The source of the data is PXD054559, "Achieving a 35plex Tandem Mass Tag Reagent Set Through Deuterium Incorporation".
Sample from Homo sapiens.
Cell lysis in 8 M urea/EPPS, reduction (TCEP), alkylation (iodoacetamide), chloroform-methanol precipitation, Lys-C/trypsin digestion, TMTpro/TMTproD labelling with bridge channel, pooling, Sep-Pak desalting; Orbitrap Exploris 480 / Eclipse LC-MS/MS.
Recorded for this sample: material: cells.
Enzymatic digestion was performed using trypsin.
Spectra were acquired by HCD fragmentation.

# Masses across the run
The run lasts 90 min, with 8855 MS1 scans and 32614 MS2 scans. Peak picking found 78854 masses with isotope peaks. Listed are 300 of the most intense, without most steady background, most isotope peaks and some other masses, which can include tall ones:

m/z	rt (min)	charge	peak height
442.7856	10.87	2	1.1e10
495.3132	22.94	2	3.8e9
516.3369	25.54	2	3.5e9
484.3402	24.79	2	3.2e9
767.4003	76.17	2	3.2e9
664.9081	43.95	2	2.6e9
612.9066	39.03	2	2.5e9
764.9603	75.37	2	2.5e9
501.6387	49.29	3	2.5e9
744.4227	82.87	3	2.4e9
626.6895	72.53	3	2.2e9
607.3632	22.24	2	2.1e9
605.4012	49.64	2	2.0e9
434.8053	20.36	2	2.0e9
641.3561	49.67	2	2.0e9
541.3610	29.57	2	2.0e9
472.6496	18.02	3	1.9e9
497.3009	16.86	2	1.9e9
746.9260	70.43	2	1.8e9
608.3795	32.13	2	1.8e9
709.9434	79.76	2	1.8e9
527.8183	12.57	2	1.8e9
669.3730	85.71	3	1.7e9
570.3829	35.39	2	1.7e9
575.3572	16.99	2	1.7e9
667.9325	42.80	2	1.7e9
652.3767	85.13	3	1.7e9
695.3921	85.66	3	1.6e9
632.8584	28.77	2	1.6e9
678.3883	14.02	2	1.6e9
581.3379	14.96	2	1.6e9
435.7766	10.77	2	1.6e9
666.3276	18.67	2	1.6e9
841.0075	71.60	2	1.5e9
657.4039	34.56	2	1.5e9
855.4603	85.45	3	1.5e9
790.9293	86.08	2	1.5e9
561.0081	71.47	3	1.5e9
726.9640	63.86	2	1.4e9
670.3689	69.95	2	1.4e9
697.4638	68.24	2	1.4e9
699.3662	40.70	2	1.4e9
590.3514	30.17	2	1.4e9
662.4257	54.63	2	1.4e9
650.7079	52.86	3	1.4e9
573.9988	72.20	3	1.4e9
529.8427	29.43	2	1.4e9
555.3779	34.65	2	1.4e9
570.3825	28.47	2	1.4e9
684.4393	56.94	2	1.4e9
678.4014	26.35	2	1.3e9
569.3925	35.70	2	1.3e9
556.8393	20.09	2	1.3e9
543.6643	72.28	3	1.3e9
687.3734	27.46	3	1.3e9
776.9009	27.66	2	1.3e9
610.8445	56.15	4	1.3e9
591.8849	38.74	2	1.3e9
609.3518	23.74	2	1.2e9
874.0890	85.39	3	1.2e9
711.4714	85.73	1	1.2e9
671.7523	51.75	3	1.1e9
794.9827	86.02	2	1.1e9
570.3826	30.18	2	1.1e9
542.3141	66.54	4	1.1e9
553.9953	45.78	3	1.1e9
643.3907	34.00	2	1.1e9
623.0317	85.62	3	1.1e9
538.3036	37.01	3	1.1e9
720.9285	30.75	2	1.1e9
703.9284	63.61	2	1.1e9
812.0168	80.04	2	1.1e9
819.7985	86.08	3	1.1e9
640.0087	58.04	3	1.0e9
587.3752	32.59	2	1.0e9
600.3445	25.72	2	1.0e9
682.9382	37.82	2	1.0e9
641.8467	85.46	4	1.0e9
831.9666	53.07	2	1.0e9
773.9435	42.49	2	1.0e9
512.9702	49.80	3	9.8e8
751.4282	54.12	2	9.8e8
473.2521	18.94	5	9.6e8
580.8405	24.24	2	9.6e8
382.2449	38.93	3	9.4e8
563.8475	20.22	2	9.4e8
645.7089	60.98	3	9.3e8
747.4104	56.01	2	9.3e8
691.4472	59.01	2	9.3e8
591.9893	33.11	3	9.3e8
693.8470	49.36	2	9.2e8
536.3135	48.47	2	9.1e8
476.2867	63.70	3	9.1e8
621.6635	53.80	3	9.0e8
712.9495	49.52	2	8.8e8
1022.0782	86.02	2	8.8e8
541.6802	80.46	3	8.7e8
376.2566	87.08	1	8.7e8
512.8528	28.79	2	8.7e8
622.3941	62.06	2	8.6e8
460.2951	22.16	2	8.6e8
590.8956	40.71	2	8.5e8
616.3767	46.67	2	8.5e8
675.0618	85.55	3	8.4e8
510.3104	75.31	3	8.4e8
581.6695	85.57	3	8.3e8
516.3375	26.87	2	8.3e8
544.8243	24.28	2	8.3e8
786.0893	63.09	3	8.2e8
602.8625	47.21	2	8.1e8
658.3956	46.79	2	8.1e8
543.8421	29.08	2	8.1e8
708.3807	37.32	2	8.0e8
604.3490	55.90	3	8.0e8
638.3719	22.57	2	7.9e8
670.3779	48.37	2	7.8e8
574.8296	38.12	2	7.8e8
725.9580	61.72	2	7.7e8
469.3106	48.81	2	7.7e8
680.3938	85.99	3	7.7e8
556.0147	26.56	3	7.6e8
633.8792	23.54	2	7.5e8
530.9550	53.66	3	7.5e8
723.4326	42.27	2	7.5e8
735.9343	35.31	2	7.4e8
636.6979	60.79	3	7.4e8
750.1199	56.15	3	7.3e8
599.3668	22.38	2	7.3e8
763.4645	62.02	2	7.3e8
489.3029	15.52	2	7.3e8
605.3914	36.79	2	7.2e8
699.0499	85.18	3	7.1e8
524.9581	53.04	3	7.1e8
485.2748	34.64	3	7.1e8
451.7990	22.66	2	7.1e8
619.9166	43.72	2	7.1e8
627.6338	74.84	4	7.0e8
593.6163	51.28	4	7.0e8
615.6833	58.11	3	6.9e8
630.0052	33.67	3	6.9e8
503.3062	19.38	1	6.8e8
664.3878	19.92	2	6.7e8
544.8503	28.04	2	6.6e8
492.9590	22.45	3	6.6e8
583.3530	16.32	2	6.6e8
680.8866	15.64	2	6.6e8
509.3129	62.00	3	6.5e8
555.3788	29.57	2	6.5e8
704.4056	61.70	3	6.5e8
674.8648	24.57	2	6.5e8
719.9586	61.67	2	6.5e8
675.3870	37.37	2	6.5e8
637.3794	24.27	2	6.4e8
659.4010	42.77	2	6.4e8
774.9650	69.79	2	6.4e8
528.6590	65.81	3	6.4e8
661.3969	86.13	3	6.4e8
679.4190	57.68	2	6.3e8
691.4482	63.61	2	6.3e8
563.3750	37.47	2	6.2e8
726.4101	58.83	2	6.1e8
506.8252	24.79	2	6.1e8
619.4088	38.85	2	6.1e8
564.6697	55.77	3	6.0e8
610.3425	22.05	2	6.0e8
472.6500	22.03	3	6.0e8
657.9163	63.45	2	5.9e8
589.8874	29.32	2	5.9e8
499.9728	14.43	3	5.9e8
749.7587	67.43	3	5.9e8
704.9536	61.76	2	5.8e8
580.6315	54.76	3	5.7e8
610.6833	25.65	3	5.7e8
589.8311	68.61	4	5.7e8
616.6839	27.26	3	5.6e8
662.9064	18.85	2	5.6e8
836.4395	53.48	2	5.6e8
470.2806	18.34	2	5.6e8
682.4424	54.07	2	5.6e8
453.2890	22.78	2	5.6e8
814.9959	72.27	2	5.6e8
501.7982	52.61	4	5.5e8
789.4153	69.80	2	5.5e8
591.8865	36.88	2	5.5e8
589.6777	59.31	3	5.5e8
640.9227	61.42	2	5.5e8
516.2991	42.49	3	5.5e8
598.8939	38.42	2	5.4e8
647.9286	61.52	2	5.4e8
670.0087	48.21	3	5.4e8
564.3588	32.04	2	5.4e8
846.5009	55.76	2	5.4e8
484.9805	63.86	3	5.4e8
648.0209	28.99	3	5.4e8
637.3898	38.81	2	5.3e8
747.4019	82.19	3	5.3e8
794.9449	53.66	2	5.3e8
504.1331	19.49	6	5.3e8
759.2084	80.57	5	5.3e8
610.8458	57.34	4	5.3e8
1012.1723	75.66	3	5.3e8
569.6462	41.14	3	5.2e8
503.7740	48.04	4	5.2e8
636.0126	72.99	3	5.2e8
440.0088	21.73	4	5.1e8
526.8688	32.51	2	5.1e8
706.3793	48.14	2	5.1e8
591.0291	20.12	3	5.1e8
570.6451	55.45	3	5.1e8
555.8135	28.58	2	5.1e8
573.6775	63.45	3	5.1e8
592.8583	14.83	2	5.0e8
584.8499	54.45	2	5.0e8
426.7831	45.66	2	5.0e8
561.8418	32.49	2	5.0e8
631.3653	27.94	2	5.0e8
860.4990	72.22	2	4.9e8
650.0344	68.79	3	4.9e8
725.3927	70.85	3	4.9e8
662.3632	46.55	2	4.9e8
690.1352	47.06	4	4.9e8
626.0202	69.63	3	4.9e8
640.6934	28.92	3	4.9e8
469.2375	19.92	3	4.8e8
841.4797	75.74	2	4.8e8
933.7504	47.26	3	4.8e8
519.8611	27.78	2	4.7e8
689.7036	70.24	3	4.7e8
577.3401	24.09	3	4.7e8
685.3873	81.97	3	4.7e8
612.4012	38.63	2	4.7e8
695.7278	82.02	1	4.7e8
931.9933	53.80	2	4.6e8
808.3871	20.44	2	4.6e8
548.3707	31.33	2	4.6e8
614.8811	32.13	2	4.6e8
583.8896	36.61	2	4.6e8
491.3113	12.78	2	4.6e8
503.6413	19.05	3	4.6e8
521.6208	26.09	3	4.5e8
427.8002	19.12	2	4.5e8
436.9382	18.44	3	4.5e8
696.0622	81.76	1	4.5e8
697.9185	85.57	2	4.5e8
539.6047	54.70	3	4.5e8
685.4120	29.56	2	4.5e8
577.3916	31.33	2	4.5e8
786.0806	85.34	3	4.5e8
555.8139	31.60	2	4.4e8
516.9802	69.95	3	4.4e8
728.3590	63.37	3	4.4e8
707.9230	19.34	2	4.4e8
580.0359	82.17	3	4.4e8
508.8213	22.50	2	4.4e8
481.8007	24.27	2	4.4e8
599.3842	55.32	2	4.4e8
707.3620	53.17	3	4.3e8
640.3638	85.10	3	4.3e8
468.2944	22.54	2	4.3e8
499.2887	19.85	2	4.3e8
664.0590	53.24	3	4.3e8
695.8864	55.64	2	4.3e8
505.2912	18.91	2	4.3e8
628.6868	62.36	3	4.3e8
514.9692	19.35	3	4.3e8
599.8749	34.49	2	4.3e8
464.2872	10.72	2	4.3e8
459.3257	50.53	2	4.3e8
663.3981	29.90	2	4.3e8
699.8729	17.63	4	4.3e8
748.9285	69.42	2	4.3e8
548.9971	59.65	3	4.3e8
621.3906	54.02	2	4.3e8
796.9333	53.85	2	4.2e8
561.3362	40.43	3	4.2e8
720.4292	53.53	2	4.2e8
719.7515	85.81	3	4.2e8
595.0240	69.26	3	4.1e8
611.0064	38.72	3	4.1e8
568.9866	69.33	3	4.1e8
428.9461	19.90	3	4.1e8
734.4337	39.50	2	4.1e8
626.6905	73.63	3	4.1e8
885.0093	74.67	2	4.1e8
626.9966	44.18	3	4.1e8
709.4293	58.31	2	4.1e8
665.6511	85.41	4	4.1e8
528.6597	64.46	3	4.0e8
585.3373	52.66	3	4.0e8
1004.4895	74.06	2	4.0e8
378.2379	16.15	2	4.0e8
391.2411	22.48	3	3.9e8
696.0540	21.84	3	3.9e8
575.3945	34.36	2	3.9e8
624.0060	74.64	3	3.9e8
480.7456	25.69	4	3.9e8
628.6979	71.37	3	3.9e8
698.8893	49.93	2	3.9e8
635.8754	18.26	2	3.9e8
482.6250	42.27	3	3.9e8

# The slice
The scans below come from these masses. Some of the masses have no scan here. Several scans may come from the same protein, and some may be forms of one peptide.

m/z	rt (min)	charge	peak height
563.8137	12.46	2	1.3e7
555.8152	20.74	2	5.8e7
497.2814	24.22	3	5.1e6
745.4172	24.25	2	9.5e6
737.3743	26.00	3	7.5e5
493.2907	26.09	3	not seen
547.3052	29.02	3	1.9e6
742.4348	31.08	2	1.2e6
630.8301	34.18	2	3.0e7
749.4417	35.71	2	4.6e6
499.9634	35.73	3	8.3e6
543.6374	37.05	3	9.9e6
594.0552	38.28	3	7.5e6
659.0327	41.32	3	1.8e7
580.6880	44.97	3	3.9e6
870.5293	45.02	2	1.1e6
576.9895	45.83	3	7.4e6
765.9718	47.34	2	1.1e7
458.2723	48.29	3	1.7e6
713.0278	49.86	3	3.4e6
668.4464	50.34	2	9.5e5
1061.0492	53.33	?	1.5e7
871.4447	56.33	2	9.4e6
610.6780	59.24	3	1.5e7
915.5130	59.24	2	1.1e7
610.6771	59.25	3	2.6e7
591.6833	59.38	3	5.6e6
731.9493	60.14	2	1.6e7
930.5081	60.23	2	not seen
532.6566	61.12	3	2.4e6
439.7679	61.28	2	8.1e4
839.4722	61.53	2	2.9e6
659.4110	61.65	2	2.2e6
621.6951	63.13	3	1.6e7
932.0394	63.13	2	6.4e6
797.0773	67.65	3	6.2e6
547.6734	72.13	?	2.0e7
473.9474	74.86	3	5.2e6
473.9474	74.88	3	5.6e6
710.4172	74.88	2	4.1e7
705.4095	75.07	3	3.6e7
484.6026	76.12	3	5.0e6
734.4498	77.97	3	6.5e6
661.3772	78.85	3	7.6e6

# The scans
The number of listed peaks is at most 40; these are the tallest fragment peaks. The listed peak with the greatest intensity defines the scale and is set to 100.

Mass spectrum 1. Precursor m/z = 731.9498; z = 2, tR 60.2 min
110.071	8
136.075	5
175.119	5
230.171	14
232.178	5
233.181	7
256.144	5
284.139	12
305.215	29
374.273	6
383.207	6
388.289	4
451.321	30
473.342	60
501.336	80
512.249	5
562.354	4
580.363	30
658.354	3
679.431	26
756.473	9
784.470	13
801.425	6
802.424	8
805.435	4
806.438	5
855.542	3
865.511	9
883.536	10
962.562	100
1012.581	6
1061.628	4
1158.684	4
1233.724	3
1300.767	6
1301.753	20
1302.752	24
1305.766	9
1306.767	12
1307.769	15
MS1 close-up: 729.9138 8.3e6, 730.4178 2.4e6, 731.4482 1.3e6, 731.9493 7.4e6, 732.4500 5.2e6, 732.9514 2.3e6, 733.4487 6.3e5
Rank 1: (tmtpro)-PVPWVEK(tmtpro)
ID confidence: near certain, 99%
Peak labels: 451.321 y1; 580.363 y2; 679.431 y3; 865.511 y4; 962.562 y5; 1061.628 y6; 501.336 b2; 784.470 b4; 883.536 b5; 1012.581 b6; 562.354 y2-H2O; 374.273 a1; 473.342 a2; 756.473 a4; 855.542 a5; 256.144 int. PW-CO; 284.139 int. PW; 383.207 int. VPW; 512.249 int. PWVE; 305.215 cleaved tag

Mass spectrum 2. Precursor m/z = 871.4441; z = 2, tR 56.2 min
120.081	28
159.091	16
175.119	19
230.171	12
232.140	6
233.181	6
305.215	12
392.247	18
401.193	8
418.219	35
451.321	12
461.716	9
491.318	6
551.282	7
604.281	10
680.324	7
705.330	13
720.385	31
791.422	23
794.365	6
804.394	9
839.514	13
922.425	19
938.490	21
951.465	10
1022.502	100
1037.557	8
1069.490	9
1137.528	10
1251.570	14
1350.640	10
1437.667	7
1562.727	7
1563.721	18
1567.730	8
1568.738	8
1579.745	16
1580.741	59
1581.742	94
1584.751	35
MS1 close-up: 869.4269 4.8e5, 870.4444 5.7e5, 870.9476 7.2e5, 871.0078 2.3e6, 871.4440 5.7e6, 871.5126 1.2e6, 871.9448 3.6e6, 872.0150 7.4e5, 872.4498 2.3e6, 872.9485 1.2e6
Rank 1: (tmtpro)-SVNDAFVTGEWGR
ID confidence: near certain, 99%
Peak labels: 175.119 y1; 232.140 y2; 418.219 y3; 604.281 y5; 705.330 y6; 804.394 y7; 951.465 y8; 1022.502 y9; 1137.528 y10; 1251.570 y11; 1350.640 y12; 392.247 b1; 491.318 b2; 720.385 b4; 791.422 b5; 938.490 b6; 1037.557 b7; 401.193 y3-NH3; 120.081 imm. F; 159.091 imm. W; 305.215 cleaved tag

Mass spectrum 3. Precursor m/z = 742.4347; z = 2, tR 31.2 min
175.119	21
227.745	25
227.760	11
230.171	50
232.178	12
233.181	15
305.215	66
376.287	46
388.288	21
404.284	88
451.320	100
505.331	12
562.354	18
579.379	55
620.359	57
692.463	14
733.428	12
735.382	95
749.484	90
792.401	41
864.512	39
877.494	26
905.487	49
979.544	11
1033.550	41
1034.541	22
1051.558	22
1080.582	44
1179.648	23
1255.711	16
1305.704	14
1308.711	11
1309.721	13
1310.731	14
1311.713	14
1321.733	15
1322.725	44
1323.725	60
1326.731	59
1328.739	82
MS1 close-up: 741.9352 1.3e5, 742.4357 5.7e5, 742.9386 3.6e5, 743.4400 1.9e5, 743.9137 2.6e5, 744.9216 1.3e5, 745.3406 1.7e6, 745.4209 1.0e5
Rank 1: (tmtpro)-VTDN(deam)GLQK(tmtpro)
ID confidence: near certain, 99%
Peak labels: 451.320 y1; 579.379 y2; 692.463 y3; 749.484 y4; 864.512 y5; 979.544 y6; 1080.582 y7; 404.284 b1; 505.331 b2; 620.359 b3; 735.382 b4; 792.401 b5; 905.487 b6; 1033.550 b7; 562.354 y2-NH3; 376.287 a1; 877.494 a6; 733.428 parent-H2O²⁺; 305.215 cleaved tag

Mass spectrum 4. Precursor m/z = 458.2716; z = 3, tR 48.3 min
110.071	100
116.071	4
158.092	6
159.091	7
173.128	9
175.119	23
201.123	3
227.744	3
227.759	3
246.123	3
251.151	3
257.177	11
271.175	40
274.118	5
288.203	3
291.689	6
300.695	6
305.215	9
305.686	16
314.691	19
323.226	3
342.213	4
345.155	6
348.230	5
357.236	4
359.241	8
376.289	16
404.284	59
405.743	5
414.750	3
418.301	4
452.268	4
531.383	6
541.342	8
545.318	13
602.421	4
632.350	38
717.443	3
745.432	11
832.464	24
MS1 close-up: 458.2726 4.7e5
Rank 1: (tmtpro)-VHSLSWALR
ID confidence: near certain, 99%
Peak labels: 175.119 y1; 288.203 y2; 359.241 y3; 545.318 y4; 632.350 y5; 745.432 y6; 832.464 y7; 404.284 b1; 541.342 b2; 271.175 b2²⁺; 314.691 b3²⁺; 414.750 b5²⁺; 158.092 y1-NH3; 342.213 y3-NH3; 305.686 b3-H2O²⁺; 405.743 b5-H2O²⁺; 376.289 a1; 452.268 parent-H2O³⁺; 173.128 int. SL-CO; 201.123 int. SL; 246.123 int. SW-CO; 274.118 int. SW; 345.155 int. SWA; 110.071 imm. H; 159.091 imm. W; 305.215 cleaved tag

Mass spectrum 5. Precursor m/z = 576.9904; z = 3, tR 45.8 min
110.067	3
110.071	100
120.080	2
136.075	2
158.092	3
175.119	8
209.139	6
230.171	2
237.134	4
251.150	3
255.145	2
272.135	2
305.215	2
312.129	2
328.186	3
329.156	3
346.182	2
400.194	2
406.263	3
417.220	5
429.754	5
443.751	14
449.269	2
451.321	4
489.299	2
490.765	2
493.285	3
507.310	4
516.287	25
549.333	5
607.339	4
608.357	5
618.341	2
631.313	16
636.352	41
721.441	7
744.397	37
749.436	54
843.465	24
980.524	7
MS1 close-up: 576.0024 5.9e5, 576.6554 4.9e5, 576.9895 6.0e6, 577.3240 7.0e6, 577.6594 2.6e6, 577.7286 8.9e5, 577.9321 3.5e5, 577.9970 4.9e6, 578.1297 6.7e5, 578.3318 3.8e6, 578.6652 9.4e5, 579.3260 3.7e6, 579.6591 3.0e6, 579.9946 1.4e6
Rank 1: (tmtpro)-TTELHVLDVAGNR
ID confidence: near certain, 99%
Peak labels: 175.119 y1; 346.182 y3; 417.220 y4; 516.287 y5; 631.313 y6; 744.397 y7; 843.465 y8; 980.524 y9; 490.765 y9²⁺; 406.263 b1; 507.310 b2; 636.352 b3; 749.436 b4; 443.751 b5²⁺; 493.285 b6²⁺; 607.339 b8²⁺; 158.092 y1-NH3; 272.135 y2-NH3; 329.156 y3-NH3; 400.194 y4-NH3; 489.299 b2-H2O; 618.341 b3-H2O; 608.357 a3; 721.441 a4; 209.139 int. HV-CO; 237.134 int. HV; 251.150 int. LH; 328.186 int. VLD; 110.071 imm. H; 305.215 cleaved tag

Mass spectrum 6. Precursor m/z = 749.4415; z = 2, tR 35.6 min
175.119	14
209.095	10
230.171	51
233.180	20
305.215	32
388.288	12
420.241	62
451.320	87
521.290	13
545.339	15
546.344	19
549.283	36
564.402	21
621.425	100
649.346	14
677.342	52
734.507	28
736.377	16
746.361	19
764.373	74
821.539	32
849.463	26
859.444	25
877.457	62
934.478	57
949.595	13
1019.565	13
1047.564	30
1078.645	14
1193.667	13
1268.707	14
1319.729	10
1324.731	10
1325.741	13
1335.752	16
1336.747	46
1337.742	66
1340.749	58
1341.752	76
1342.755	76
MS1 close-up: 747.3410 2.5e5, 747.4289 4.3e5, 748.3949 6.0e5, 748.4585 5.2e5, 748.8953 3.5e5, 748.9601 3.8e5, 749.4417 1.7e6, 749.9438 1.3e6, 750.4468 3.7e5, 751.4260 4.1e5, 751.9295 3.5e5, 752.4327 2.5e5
Rank 1: (tmtpro)-DEQSIGLK(tmtpro)
ID confidence: near certain, 99%
Peak labels: 451.320 y1; 564.402 y2; 621.425 y3; 734.507 y4; 821.539 y5; 949.595 y6; 1078.645 y7; 420.241 b1; 549.283 b2; 677.342 b3; 764.373 b4; 877.457 b5; 934.478 b6; 1047.564 b7; 746.361 b4-H2O; 859.444 b5-H2O; 521.290 a2; 649.346 a3; 736.377 a4; 849.463 a5; 1019.565 a7; 305.215 cleaved tag

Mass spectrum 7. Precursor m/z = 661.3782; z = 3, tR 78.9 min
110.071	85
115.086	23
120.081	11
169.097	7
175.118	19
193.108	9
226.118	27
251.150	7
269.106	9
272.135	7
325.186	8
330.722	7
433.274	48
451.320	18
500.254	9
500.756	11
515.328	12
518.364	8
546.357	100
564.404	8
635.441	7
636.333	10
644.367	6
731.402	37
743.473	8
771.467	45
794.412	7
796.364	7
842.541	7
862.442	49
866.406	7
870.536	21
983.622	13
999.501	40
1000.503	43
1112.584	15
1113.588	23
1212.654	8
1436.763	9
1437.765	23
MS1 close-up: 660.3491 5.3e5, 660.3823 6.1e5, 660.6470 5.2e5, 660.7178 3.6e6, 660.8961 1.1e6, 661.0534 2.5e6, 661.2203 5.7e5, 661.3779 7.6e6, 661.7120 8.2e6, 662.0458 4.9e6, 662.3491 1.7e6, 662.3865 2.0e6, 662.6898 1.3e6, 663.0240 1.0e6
Rank 1: (tmtpro)-QLPQVLHMSELLNR
ID confidence: near certain, 99%
Peak labels: 175.118 y1; 515.328 y4; 644.367 y5; 731.402 y6; 862.442 y7; 999.501 y8; 500.254 y8²⁺; 1112.584 y9; 1436.763 y12; 433.274 b1; 546.357 b2; 771.467 b4; 870.536 b5; 983.622 b6; 272.135 y2-NH3; 518.364 a2; 743.473 a4; 842.541 a5; 226.118 int. PQ; 251.150 int. LH; 269.106 int. HM; 325.186 int. PQV; 110.071 imm. H; 500.756 y8²⁺+i; 1000.503 y8+i

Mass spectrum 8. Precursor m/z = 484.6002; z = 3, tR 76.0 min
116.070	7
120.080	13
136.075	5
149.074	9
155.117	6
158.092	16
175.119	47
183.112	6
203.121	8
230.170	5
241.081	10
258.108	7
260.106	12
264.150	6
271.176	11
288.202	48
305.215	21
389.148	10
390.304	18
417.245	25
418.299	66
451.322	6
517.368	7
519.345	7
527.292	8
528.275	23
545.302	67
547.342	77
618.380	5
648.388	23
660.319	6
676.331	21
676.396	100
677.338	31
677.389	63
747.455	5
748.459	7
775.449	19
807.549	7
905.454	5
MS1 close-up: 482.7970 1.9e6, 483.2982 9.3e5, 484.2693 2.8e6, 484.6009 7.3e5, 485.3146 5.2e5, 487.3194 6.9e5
Rank 1: (tmtpro)-LEEVMQELR isolated at M+1
ID confidence: near certain, 99%
Peak labels: 175.119 y1; 288.202 y2; 417.245 y3; 545.302 y4; 418.299 b1; 547.342 b2; 775.449 b4; 158.092 y1-NH3; 271.176 y2-NH3; 527.292 y4-H2O; 528.275 y4-NH3; 264.150 y4-H2O²⁺; 390.304 a1; 519.345 a2; 648.388 a3; 747.455 a4; 258.108 int. QE; 260.106 int. MQ; 389.148 int. MQE; 305.215 cleaved tag; 748.459 a4+i

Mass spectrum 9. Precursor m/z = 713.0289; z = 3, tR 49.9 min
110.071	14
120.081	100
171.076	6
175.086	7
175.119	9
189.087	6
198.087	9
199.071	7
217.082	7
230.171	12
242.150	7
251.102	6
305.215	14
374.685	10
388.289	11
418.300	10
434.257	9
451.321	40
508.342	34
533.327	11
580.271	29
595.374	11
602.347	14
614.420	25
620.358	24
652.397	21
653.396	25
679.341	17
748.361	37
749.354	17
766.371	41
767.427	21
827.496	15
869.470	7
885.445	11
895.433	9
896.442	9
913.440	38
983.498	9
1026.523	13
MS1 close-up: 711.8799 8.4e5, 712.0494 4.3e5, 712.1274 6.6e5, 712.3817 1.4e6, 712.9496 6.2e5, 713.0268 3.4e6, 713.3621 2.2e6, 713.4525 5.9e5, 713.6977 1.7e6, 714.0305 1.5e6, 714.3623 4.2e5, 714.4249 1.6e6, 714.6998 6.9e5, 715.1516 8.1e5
Rank 1: (tmtpro)-C(cam)DVSFLQSEDGSGK(tmtpro)
ID confidence: near certain, 99%
Peak labels: 451.321 y1; 508.342 y2; 595.374 y3; 652.397 y4; 767.427 y5; 983.498 y7; 580.271 b2; 679.341 b3; 766.371 b4; 913.440 b5; 1026.523 b6; 748.361 b4-H2O; 895.433 b5-H2O; 885.445 a5; 189.087 int. SE-CO; 199.071 int. SE-H2O; 217.082 int. SE; 242.150 int. LQ; 120.081 imm. F; 305.215 cleaved tag; 896.442 b5-H2O+i

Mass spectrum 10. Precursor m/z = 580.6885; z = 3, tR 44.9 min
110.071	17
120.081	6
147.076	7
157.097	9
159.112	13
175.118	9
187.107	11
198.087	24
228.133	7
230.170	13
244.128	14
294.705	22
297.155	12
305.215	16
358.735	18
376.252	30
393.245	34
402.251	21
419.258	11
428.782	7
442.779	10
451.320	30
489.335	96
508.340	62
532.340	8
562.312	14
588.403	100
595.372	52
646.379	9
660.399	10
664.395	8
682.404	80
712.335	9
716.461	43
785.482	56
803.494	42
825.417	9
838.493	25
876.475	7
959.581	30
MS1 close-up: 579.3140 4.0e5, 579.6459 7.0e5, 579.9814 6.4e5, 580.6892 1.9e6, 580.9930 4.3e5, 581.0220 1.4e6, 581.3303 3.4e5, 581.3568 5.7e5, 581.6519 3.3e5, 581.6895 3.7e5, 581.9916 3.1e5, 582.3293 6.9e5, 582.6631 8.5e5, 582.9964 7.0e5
Rank 1: (tmtpro)-AIVQSVGVSSGK(tmtpro)
ID confidence: near certain, 99%
Peak labels: 451.320 y1; 508.340 y2; 595.372 y3; 682.404 y4; 838.493 y6; 376.252 b1; 489.335 b2; 588.403 b3; 716.461 b4; 803.494 b5; 959.581 b7; 664.395 y4-H2O; 785.482 b5-H2O; 157.097 int. VG; 159.112 int. SV-CO; 187.107 int. SV; 228.133 int. VQ; 244.128 int. SVG; 305.215 cleaved tag

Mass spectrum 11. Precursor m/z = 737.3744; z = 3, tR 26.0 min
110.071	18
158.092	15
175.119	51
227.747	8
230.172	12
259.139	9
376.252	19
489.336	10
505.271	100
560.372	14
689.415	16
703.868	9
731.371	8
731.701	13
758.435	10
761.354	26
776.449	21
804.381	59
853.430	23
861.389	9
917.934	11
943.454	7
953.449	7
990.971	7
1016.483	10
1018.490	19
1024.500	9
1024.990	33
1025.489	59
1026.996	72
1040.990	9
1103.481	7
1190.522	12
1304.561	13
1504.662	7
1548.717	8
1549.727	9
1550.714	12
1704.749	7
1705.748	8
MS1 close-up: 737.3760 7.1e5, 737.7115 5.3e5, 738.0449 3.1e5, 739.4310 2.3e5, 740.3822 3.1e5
Rank 1: (tmtpro)-AIAESLNSC(cam)RPSDASATR
ID confidence: very likely, 90%
Peak labels: 175.119 y1; 505.271 y5; 804.381 y8; 761.354 y14²⁺; 861.389 y16²⁺; 917.934 y17²⁺; 376.252 b1; 489.336 b2; 560.372 b3; 689.415 b4; 776.449 b5; 703.868 b10²⁺; 853.430 b13²⁺; 1018.490 b17²⁺; 158.092 y1-NH3; 259.139 y2-NH3; 943.454 y9-NH3; 1103.481 y10-NH3; 1190.522 y11-NH3; 1304.561 y12-NH3; 1504.662 y14-NH3; 1704.749 y16-NH3; 758.435 b5-H2O; 731.371 parent-H2O³⁺; 731.701 parent-NH3³⁺; 1705.748 y16-NH3+i

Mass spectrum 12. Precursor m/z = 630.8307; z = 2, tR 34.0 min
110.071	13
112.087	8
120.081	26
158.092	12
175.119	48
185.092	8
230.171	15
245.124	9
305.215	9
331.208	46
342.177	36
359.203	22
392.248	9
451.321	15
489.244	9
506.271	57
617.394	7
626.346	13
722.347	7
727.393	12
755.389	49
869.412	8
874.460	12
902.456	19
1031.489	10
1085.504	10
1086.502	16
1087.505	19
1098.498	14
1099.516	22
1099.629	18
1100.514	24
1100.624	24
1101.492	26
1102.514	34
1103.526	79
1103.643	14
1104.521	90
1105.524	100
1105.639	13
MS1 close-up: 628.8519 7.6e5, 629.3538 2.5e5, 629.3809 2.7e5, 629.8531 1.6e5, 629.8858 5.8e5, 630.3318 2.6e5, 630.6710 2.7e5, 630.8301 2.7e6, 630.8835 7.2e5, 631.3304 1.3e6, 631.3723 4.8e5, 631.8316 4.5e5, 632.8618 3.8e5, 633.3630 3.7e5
Rank 1: (tmtpro)-SFSEFPSR
ID confidence: near certain, 99%
Peak labels: 175.119 y1; 359.203 y3; 506.271 y4; 722.347 y6; 869.412 y7; 392.248 b1; 626.346 b3; 755.389 b4; 902.456 b5; 158.092 y1-NH3; 245.124 y2-NH3; 342.177 y3-NH3; 489.244 y4-NH3; 727.393 a4; 874.460 a5; 112.087 imm. R-NH3; 120.081 imm. F; 305.215 cleaved tag

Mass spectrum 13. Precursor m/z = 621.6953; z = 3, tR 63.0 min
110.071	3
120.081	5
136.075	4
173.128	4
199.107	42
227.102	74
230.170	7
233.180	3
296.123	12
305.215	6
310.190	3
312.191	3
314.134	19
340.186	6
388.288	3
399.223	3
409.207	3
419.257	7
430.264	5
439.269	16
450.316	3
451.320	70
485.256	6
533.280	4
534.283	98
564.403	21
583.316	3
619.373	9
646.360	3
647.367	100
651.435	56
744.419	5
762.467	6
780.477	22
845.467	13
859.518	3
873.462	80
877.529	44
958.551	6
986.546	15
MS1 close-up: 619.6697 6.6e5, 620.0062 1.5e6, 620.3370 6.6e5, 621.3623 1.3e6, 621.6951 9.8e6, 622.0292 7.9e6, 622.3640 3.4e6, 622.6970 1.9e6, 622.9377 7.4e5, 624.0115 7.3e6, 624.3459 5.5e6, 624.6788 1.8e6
Rank 1: (tmtpro)-NDIPEIPESIK(tmtpro)
ID confidence: near certain, 99%
Peak labels: 451.320 y1; 564.403 y2; 651.435 y3; 780.477 y4; 877.529 y5; 439.269 y5²⁺; 419.257 b1; 534.283 b2; 647.367 b3; 744.419 b4; 873.462 b5; 986.546 b6; 762.467 y4-H2O; 859.518 y5-H2O; 430.264 y5-H2O²⁺; 619.373 a3; 845.467 a5; 958.551 a6; 199.107 int. PE-CO; 227.102 int. PE; 296.123 int. PES-H2O; 314.134 int. PES; 340.186 int. IPE; 305.215 cleaved tag

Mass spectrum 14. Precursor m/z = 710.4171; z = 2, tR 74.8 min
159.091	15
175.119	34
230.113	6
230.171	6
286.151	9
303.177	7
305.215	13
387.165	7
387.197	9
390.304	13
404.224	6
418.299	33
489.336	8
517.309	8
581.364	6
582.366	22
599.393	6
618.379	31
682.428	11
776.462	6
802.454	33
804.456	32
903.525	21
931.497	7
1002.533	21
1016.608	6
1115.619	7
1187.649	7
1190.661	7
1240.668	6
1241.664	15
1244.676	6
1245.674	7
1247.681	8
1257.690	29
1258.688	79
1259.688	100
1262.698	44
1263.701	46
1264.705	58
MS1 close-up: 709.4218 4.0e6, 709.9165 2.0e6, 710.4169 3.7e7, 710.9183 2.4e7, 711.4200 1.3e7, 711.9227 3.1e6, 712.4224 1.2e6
Rank 1: (tmtpro)-LAEWVLTQR
ID confidence: near certain, 99%
Peak labels: 175.119 y1; 303.177 y2; 404.224 y3; 517.309 y4; 802.454 y6; 931.497 y7; 1002.533 y8; 418.299 b1; 489.336 b2; 618.379 b3; 804.456 b4; 903.525 b5; 1016.608 b6; 286.151 y2-NH3; 387.197 y3-NH3; 390.304 a1; 776.462 a4; 387.165 int. AEW; 159.091 imm. W; 305.215 cleaved tag

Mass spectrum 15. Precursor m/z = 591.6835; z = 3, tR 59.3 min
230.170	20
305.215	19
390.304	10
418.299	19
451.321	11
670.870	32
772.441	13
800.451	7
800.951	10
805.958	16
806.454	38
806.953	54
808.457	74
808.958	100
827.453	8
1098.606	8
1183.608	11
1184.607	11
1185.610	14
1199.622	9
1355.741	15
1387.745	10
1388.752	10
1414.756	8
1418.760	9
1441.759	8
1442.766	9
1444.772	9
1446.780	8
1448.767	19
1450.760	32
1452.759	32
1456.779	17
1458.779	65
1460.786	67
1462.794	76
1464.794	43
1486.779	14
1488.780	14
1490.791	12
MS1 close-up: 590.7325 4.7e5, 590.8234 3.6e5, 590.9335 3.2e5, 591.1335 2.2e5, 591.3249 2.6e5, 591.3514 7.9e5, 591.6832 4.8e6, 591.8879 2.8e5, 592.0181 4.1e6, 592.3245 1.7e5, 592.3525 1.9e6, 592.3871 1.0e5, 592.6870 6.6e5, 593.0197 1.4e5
Rank 1: no reliable match

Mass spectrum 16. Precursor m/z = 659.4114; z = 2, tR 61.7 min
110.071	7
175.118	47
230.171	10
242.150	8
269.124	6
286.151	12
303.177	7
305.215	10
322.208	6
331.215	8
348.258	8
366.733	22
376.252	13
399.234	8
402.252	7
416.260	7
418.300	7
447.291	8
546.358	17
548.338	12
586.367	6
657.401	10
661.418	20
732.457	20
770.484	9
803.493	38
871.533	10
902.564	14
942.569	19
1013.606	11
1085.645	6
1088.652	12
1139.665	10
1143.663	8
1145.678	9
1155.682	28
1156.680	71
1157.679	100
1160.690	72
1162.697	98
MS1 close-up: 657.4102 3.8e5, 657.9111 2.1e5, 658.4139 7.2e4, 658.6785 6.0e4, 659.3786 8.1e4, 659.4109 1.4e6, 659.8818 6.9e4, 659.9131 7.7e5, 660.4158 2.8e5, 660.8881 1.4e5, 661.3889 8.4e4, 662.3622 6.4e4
Rank 1: (tmtpro)-AATLAAVLQR
ID confidence: near certain, 99%
Peak labels: 175.118 y1; 303.177 y2; 416.260 y3; 586.367 y5; 657.401 y6; 770.484 y7; 871.533 y8; 942.569 y9; 376.252 b1; 447.291 b2; 548.338 b3; 661.418 b4; 732.457 b5; 803.493 b6; 902.564 b7; 286.151 y2-NH3; 399.234 y3-NH3; 348.258 a1; 242.150 int. AAV; 305.215 cleaved tag

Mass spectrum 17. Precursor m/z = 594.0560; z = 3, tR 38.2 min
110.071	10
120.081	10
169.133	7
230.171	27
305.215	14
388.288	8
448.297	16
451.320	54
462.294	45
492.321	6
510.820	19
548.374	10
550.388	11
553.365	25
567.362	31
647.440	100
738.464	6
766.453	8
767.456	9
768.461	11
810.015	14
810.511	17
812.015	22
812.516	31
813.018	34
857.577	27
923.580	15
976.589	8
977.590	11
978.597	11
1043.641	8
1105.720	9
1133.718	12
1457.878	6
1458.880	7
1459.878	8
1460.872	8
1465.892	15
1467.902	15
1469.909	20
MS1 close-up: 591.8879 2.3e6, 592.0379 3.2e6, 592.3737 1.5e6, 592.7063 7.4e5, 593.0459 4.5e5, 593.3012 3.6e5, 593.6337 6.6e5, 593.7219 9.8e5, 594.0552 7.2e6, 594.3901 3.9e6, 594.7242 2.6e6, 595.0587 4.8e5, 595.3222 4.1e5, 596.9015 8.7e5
Rank 1: (tmtpro)-K(tmtpro)GEPLPVK(tmtpro)
ID confidence: near certain, 99%
Peak labels: 451.320 y1; 550.388 y2; 647.440 y3; 857.577 y5; 1043.641 y7; 923.580 b3; 462.294 b3²⁺; 510.820 b4²⁺; 1133.718 b5; 567.362 b5²⁺; 1105.720 a5; 305.215 cleaved tag

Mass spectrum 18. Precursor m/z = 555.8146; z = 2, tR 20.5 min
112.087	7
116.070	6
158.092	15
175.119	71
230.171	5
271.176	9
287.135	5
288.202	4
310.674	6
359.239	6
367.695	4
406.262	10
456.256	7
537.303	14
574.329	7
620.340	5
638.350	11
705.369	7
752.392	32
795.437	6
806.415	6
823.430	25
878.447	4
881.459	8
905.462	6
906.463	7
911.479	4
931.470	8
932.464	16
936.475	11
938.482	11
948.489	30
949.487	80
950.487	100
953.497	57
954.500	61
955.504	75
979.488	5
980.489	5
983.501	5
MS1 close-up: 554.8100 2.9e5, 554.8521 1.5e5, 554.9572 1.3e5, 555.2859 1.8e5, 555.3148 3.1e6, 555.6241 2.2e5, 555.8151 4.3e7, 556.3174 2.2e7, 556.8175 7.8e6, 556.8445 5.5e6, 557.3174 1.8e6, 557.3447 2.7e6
Rank 1: (tmtpro)-TMTNALR
ID confidence: near certain, 99%
Peak labels: 175.119 y1; 288.202 y2; 359.239 y3; 574.329 y5; 705.369 y6; 406.262 b1; 537.303 b2; 638.350 b3; 752.392 b4; 823.430 b5; 158.092 y1-NH3; 271.176 y2-NH3; 456.256 y4-NH3; 620.340 b3-H2O; 795.437 a5; 287.135 int. TNA; 112.087 imm. R-NH3

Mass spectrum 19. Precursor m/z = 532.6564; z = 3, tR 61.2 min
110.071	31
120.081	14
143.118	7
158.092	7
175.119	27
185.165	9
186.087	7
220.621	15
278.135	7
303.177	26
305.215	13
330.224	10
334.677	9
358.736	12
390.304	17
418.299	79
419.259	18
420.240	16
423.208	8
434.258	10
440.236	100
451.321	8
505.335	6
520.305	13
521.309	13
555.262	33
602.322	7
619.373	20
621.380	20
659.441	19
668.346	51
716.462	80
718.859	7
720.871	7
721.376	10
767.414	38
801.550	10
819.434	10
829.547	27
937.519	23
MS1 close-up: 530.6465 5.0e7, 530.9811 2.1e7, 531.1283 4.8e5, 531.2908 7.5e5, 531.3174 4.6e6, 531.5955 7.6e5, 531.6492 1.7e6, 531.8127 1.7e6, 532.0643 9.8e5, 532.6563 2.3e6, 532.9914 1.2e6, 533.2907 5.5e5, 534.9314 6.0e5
Rank 1: (tmtpro)-LIQGLVLDHGAR
ID confidence: near certain, 99%
Peak labels: 175.119 y1; 303.177 y3; 440.236 y4; 220.621 y4²⁺; 555.262 y5; 278.135 y5²⁺; 668.346 y6; 334.677 y6²⁺; 767.414 y7; 937.519 y9; 418.299 b1; 659.441 b3; 716.462 b4; 829.547 b5; 158.092 y1-NH3; 423.208 y4-NH3; 390.304 a1; 801.550 a5; 186.087 int. QG; 110.071 imm. H; 305.215 cleaved tag

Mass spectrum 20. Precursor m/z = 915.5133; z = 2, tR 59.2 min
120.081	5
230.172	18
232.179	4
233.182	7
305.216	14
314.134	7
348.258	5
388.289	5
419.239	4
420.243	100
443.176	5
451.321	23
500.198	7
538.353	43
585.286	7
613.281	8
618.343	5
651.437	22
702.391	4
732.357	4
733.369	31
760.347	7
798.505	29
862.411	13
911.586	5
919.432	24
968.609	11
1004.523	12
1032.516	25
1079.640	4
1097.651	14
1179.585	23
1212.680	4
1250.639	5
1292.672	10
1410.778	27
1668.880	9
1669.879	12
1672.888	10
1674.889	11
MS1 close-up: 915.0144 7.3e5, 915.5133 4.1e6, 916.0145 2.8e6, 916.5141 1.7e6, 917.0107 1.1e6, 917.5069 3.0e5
Rank 1: (tmtpro)-DPTDEGIFISK(tmtpro)
ID confidence: near certain, 99%
Peak labels: 451.321 y1; 538.353 y2; 651.437 y3; 798.505 y4; 911.586 y5; 968.609 y6; 1097.651 y7; 1212.680 y8; 1410.778 y10; 420.243 b1; 618.343 b3; 733.369 b4; 862.411 b5; 919.432 b6; 1032.516 b7; 1179.585 b8; 1292.672 b9; 1079.640 y7-H2O; 1004.523 a7; 314.134 int. PTD; 443.176 int. PTDE; 500.198 int. PTDEG; 613.281 int. PTDEGI; 120.081 imm. F; 305.216 cleaved tag

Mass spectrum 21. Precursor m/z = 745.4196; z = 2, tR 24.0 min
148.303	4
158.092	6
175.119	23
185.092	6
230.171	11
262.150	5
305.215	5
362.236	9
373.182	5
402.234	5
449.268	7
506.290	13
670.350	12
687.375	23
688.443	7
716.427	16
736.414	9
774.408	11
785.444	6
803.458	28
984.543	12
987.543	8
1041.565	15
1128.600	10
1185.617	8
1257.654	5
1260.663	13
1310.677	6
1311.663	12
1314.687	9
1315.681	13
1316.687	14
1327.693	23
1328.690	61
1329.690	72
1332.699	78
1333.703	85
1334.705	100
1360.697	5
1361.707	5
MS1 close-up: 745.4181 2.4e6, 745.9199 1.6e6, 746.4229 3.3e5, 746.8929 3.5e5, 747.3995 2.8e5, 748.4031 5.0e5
Rank 1: (tmtpro)-GSGPLSPSIQSR
ID confidence: near certain, 99%
Peak labels: 175.119 y1; 262.150 y2; 687.375 y6; 774.408 y7; 984.543 y9; 1041.565 y10; 1128.600 y11; 362.236 b1; 449.268 b2; 506.290 b3; 716.427 b5; 803.458 b6; 987.543 b8; 158.092 y1-NH3; 373.182 y3-NH3; 670.350 y6-NH3; 785.444 b6-H2O; 736.414 parent-H2O²⁺; 305.215 cleaved tag

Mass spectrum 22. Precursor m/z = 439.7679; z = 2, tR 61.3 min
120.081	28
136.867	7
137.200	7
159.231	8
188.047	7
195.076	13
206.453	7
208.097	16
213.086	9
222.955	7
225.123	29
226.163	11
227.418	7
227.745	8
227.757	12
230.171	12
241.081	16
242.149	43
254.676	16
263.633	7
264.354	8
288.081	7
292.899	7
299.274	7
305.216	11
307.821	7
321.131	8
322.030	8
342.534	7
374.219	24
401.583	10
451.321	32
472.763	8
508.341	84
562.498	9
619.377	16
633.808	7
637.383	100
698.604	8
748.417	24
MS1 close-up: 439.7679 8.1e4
Rank 1: none found

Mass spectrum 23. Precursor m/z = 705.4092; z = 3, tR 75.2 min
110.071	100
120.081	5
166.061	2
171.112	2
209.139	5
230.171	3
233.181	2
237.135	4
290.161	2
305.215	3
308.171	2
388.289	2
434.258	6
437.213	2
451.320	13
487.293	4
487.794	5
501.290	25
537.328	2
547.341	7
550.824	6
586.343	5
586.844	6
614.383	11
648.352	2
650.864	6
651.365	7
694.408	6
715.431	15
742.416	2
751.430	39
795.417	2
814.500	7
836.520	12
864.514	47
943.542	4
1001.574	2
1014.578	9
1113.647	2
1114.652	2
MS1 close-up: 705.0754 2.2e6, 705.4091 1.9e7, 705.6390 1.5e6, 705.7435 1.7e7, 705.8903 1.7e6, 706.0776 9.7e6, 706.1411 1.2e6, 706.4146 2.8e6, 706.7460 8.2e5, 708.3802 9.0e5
Rank 1: (tmtpro)-ELFGIHVAEVTYK(tmtpro)
ID confidence: near certain, 99%
Peak labels: 451.320 y1; 614.383 y2; 715.431 y3; 814.500 y4; 943.542 y5; 1014.578 y6; 1113.647 y7; 434.258 b1; 547.341 b2; 694.408 b3; 751.430 b4; 864.514 b5; 1001.574 b6; 501.290 b6²⁺; 550.824 b7²⁺; 586.343 b8²⁺; 650.864 b9²⁺; 836.520 a5; 171.112 int. GI; 209.139 int. HV-CO; 237.135 int. HV; 308.171 int. GIH; 437.213 int. HVAE; 110.071 imm. H; 120.081 imm. F; 305.215 cleaved tag; 586.844 b8²⁺+i; 651.365 b9²⁺+i; 1114.652 y7+i

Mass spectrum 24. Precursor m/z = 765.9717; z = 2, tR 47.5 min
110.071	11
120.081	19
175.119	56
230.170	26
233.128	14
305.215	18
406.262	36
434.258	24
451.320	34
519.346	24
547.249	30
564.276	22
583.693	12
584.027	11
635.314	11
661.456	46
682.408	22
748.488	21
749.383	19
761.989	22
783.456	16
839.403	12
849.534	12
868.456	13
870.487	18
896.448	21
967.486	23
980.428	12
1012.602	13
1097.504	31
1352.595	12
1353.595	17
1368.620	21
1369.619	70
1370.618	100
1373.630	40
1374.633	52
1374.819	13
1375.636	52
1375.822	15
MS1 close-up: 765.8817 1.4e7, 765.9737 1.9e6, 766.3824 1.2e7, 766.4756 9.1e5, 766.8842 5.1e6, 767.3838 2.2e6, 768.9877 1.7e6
Rank 1: (tmtpro)-TIYTSPIK(tmtpro)
ID confidence: near certain, 99%
Peak labels: 451.320 y1; 661.456 y3; 748.488 y4; 849.534 y5; 1012.602 y6; 406.262 b1; 519.346 b2; 682.408 b3; 783.456 b4; 870.487 b5; 305.215 cleaved tag

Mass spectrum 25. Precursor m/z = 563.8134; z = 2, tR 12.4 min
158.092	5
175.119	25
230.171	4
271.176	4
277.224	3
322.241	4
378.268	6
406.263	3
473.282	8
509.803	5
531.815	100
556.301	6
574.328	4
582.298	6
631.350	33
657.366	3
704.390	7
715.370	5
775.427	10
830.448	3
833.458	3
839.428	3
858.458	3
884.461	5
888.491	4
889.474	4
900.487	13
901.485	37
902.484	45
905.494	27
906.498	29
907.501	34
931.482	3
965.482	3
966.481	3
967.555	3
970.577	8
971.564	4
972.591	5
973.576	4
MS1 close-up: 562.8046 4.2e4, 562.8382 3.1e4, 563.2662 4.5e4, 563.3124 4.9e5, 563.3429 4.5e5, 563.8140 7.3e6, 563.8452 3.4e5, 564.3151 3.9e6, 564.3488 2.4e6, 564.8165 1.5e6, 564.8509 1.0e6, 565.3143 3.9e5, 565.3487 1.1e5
Compared with scan 18, the neutral mass is about 16.00 Da heavier. Recurring here: that scan's b1, y1 and y5. Moved by the same mass: that scan's b5 to 839.428.
Rank 1: (tmtpro)-TM(ox)TNALR
ID confidence: very likely, 90%
Peak labels: 175.119 y1; 473.282 y4; 574.328 y5; 406.263 b1; 839.428 b5; 158.092 y1-NH3; 271.176 y2-NH3; 657.366 y6-CH4SO; 704.390 b4-CH4SO; 775.427 b5-CH4SO; 378.268 a1; 531.815 parent-CH4SO²⁺

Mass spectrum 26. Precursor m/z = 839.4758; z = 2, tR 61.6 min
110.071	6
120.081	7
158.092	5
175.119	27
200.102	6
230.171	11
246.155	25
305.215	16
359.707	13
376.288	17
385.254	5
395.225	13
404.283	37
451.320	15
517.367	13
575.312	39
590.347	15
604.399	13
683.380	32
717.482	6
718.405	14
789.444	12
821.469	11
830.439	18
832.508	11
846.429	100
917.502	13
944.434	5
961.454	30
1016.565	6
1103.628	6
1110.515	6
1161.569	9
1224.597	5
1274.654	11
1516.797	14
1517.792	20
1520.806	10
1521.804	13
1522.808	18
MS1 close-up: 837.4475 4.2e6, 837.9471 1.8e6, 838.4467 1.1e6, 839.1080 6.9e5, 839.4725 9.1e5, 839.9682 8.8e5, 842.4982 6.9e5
Rank 1: (tmtpro)-VLSIN(deam)GVDVTEAR
ID confidence: very likely, 90%
Peak labels: 175.119 y1; 246.155 y2; 575.312 y5; 846.429 y8; 961.454 y9; 1161.569 y11; 1274.654 y12; 404.283 b1; 517.367 b2; 604.399 b3; 717.482 b4; 832.508 b5; 1103.628 b8; 158.092 y1-NH3; 944.434 y9-NH3; 376.288 a1; 305.215 cleaved tag

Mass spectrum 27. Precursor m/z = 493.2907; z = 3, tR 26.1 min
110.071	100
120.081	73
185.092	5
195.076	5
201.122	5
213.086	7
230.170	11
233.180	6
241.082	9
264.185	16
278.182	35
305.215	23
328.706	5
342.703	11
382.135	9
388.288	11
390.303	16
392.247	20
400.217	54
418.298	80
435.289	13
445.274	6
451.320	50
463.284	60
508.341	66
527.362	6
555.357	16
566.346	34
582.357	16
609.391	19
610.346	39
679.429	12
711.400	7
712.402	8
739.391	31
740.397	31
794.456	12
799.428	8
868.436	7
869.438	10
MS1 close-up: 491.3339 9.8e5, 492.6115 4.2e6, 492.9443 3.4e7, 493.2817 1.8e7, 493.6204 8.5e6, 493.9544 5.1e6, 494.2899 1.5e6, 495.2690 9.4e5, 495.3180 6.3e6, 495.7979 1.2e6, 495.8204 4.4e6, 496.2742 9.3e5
Rank 1: (tmtpro)-IHEDLDK(tmtpro)
ID confidence: very likely, 85%
Could also be: (tmtpro)-LHEDLDK(tmtpro) (long shot, 10%)
Peak labels for the leading candidate: 451.320 y1; 566.346 y2; 679.429 y3; 794.456 y4; 418.298 b1; 555.357 b2; 278.182 b2²⁺; 342.703 b3²⁺; 799.428 b4; 400.217 b4²⁺; 390.303 a1; 527.362 a2; 382.135 int. HED; 110.071 imm. H; 305.215 cleaved tag

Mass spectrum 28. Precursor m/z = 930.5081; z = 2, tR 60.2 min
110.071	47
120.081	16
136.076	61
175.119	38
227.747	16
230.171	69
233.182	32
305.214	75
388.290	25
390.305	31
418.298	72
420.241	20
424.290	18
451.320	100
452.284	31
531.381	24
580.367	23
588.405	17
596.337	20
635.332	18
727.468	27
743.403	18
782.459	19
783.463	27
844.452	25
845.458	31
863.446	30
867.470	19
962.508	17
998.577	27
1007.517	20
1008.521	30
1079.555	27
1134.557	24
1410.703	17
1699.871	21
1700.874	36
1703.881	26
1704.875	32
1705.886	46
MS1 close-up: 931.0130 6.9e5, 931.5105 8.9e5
Rank 1: (tmtpro)-FGSFTYATTEK(tmtpro)
ID confidence: near certain, 99%
Peak labels: 451.320 y1; 580.367 y2; 782.459 y4; 452.284 b1; 596.337 b3; 743.403 b4; 844.452 b5; 1007.517 b6; 424.290 a1; 120.081 imm. F; 136.076 imm. Y; 305.214 cleaved tag

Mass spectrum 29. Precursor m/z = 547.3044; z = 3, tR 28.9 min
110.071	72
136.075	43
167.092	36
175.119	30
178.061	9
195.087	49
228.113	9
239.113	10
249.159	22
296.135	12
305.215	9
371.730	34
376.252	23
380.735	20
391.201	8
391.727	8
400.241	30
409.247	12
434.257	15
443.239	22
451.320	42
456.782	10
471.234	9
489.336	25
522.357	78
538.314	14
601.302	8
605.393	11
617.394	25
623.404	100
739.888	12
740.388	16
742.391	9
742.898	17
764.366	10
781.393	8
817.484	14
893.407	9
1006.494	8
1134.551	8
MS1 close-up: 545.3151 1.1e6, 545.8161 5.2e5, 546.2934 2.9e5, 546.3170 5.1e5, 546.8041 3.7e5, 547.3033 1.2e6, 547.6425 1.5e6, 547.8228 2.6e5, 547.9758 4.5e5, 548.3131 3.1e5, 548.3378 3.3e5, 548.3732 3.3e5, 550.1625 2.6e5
Rank 1: (tmtpro)-AIQLEYSEARR
ID confidence: very likely, 90%
Peak labels: 175.119 y1; 781.393 y6; 391.201 y6²⁺; 376.252 b1; 489.336 b2; 617.394 b3; 601.302 y5-NH3; 764.366 y6-NH3; 893.407 y7-NH3; 1006.494 y8-NH3; 1134.551 y9-NH3; 136.075 imm. Y; 305.215 cleaved tag

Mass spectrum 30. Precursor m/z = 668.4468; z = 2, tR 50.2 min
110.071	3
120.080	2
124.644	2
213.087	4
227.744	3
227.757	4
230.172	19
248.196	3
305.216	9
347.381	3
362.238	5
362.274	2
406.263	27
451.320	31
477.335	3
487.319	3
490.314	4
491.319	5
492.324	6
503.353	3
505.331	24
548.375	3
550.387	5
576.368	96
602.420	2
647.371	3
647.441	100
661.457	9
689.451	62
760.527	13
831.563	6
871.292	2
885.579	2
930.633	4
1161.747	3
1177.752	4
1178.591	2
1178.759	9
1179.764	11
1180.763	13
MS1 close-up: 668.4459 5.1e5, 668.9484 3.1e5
Rank 1: (tmtpro)-TVAIPVK(tmtpro)
ID confidence: near certain, 99%
Peak labels: 451.320 y1; 550.387 y2; 647.441 y3; 760.527 y4; 831.563 y5; 930.633 y6; 406.263 b1; 505.331 b2; 576.368 b3; 689.451 b4; 885.579 b6; 487.319 b2-H2O; 477.335 a2; 548.375 a3; 661.457 a4; 305.216 cleaved tag

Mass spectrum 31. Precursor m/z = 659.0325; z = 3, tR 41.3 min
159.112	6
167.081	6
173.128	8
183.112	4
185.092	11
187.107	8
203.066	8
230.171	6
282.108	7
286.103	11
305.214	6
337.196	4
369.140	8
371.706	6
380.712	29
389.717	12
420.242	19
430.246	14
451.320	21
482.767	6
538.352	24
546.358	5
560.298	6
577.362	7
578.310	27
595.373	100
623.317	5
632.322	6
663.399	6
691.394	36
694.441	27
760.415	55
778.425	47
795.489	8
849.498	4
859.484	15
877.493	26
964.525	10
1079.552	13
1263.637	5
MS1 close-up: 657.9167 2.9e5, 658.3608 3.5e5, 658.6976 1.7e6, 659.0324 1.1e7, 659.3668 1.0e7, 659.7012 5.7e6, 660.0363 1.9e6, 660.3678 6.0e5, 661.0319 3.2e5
Rank 1: (tmtpro)-N(deam)GTLSVSDTTVGSK(tmtpro)
ID confidence: near certain, 99%
Peak labels: 451.320 y1; 538.352 y2; 595.373 y3; 694.441 y4; 795.489 y5; 420.242 b1; 578.310 b3; 691.394 b4; 778.425 b5; 877.493 b6; 964.525 b7; 1079.552 b8; 577.362 y3-H2O; 560.298 b3-H2O; 760.415 b5-H2O; 859.484 b6-H2O; 1263.637 b10-H2O; 663.399 a4; 849.498 a6; 159.112 int. SV-CO; 187.107 int. SV; 203.066 int. SD; 305.214 cleaved tag

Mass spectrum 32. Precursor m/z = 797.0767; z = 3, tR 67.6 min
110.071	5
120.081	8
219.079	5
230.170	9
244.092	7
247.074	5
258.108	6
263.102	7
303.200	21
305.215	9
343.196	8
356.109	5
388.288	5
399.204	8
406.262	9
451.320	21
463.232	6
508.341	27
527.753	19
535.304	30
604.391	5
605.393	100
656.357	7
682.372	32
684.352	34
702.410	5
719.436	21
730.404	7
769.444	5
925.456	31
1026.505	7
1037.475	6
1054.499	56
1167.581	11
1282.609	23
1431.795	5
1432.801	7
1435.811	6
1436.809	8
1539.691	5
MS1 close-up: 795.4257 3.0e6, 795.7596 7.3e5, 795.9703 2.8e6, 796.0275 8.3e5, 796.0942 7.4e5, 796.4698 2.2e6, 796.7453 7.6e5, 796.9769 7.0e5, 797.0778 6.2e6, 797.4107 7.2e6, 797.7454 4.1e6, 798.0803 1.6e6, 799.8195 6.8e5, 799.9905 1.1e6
Rank 1: (tmtpro)-TEFDQEIDMGSLNPGK(tmtpro)
ID confidence: near certain, 99%
Peak labels: 451.320 y1; 508.341 y2; 605.393 y3; 303.200 y3²⁺; 719.436 y4; 406.262 b1; 535.304 b2; 682.372 b3; 925.456 b5; 1054.499 b6; 1167.581 b7; 1282.609 b8; 702.410 y4-NH3; 1037.475 b6-NH3; 1539.691 b11-H2O; 1026.505 a6; 219.079 int. DM-CO; 244.092 int. DQ; 247.074 int. DM; 258.108 int. QE; 263.102 int. FD; 120.081 imm. F; 305.215 cleaved tag

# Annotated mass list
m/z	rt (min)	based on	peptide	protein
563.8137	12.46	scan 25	(tmtpro)-TM(ox)TNALR	PSMD3
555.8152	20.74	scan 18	(tmtpro)-TMTNALR	PSMD3
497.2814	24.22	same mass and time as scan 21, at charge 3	(tmtpro)-GSGPLSPSIQSR	PTPRF
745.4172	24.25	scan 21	(tmtpro)-GSGPLSPSIQSR	PTPRF
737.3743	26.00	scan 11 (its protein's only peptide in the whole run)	(tmtpro)-AIAESLNSC(cam)RPSDASATR	UIMC1 (rests on one peptide)
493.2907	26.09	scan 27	(tmtpro)-IHEDLDK(tmtpro)	NCOA7 (or a close relative)
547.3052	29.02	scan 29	(tmtpro)-AIQLEYSEARR	PSMD3
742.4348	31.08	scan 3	(tmtpro)-VTDN(deam)GLQK(tmtpro)	HK2
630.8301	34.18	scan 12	(tmtpro)-SFSEFPSR	SKIC2
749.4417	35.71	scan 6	(tmtpro)-DEQSIGLK(tmtpro)	PTPRF
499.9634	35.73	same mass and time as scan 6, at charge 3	(tmtpro)-DEQSIGLK(tmtpro)	PTPRF
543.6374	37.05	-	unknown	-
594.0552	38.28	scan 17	(tmtpro)-K(tmtpro)GEPLPVK(tmtpro)	NCOA7
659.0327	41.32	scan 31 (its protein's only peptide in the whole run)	(tmtpro)-N(deam)GTLSVSDTTVGSK(tmtpro)	NOL10 (rests on one peptide)
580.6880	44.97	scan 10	(tmtpro)-AIVQSVGVSSGK(tmtpro)	AIFM1
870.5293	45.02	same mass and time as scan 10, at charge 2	(tmtpro)-AIVQSVGVSSGK(tmtpro)	AIFM1
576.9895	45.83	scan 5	(tmtpro)-TTELHVLDVAGNR	SCRIB
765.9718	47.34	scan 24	(tmtpro)-TIYTSPIK(tmtpro)	SKIC2
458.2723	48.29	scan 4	(tmtpro)-VHSLSWALR	WDR6
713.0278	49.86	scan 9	(tmtpro)-C(cam)DVSFLQSEDGSGK(tmtpro)	HK2
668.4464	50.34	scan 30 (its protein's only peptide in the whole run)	(tmtpro)-TVAIPVK(tmtpro)	TMEM132E (rests on one peptide)
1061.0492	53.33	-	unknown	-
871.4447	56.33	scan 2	(tmtpro)-SVNDAFVTGEWGR	PRDX5
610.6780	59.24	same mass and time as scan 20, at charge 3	(tmtpro)-DPTDEGIFISK(tmtpro)	SCRIB
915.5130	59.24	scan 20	(tmtpro)-DPTDEGIFISK(tmtpro)	SCRIB
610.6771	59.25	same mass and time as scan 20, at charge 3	(tmtpro)-DPTDEGIFISK(tmtpro)	SCRIB
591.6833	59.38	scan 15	unknown	-
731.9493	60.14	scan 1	(tmtpro)-PVPWVEK(tmtpro)	RFC4
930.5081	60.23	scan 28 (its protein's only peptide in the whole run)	(tmtpro)-FGSFTYATTEK(tmtpro)	ANAPC4 (rests on one peptide)
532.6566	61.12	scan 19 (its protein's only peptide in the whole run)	(tmtpro)-LIQGLVLDHGAR	CCT6B (rests on one peptide)
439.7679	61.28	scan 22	unknown	-
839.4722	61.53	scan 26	(tmtpro)-VLSIN(deam)GVDVTEAR	SCRIB
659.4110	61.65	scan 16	(tmtpro)-AATLAAVLQR	HK2
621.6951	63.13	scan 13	(tmtpro)-NDIPEIPESIK(tmtpro)	SCRIB
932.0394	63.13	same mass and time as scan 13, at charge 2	(tmtpro)-NDIPEIPESIK(tmtpro)	SCRIB
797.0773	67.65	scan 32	(tmtpro)-TEFDQEIDMGSLNPGK(tmtpro)	HK2
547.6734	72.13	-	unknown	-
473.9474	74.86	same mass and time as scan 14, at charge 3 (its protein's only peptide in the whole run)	(tmtpro)-LAEWVLTQR	POGZ (rests on one peptide)
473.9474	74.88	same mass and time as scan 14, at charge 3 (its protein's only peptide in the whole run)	(tmtpro)-LAEWVLTQR	POGZ (rests on one peptide)
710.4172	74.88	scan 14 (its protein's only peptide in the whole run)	(tmtpro)-LAEWVLTQR	POGZ (rests on one peptide)
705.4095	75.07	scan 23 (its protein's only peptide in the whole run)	(tmtpro)-ELFGIHVAEVTYK(tmtpro)	CIAO3 (rests on one peptide)
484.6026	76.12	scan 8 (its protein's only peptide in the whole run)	(tmtpro)-LEEVMQELR isolated at M+1	CORO1B (rests on one peptide)
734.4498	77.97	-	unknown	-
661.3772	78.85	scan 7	(tmtpro)-QLPQVLHMSELLNR	SKIC2

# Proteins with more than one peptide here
- Scans 3, 9, 16 and 32: 4 peptides of Hexokinase-2 (HK2, P52789). These scans cover residues 97-104, 275-290, 387-396 and 886-899 of its 917 residues.
- Scans 5, 13, 20 and 26: 4 peptides of Protein scribble homolog (SCRIB, Q14160). These scans cover residues 92-102, 357-369, 915-927 and 1128-1138 of its 1655 residues.
- Scans 6 and 21: 2 peptides of Receptor-type tyrosine-protein phosphatase F (PTPRF, P10586). These scans cover residues 995-1006 and 1296-1303 of its 1907 residues.
- Scans 7, 12 and 24: 3 peptides of Superkiller complex protein 2 (SKIC2, Q15477). These scans cover residues 356-363, 617-630 and 769-776 of its 1246 residues.
- Scans 17 and 27: 2 peptides of Nuclear receptor coactivator 7 (NCOA7, Q8NI08). These scans cover residues 513-519 and 585-592 of its 942 residues. 1 of the peptides could also come from a close relative.
- Scans 18, 25 and 29: 2 peptides of 26S proteasome non-ATPase regulatory subunit 3 (PSMD3, O43242). These scans cover residues 297-314 of its 534 residues.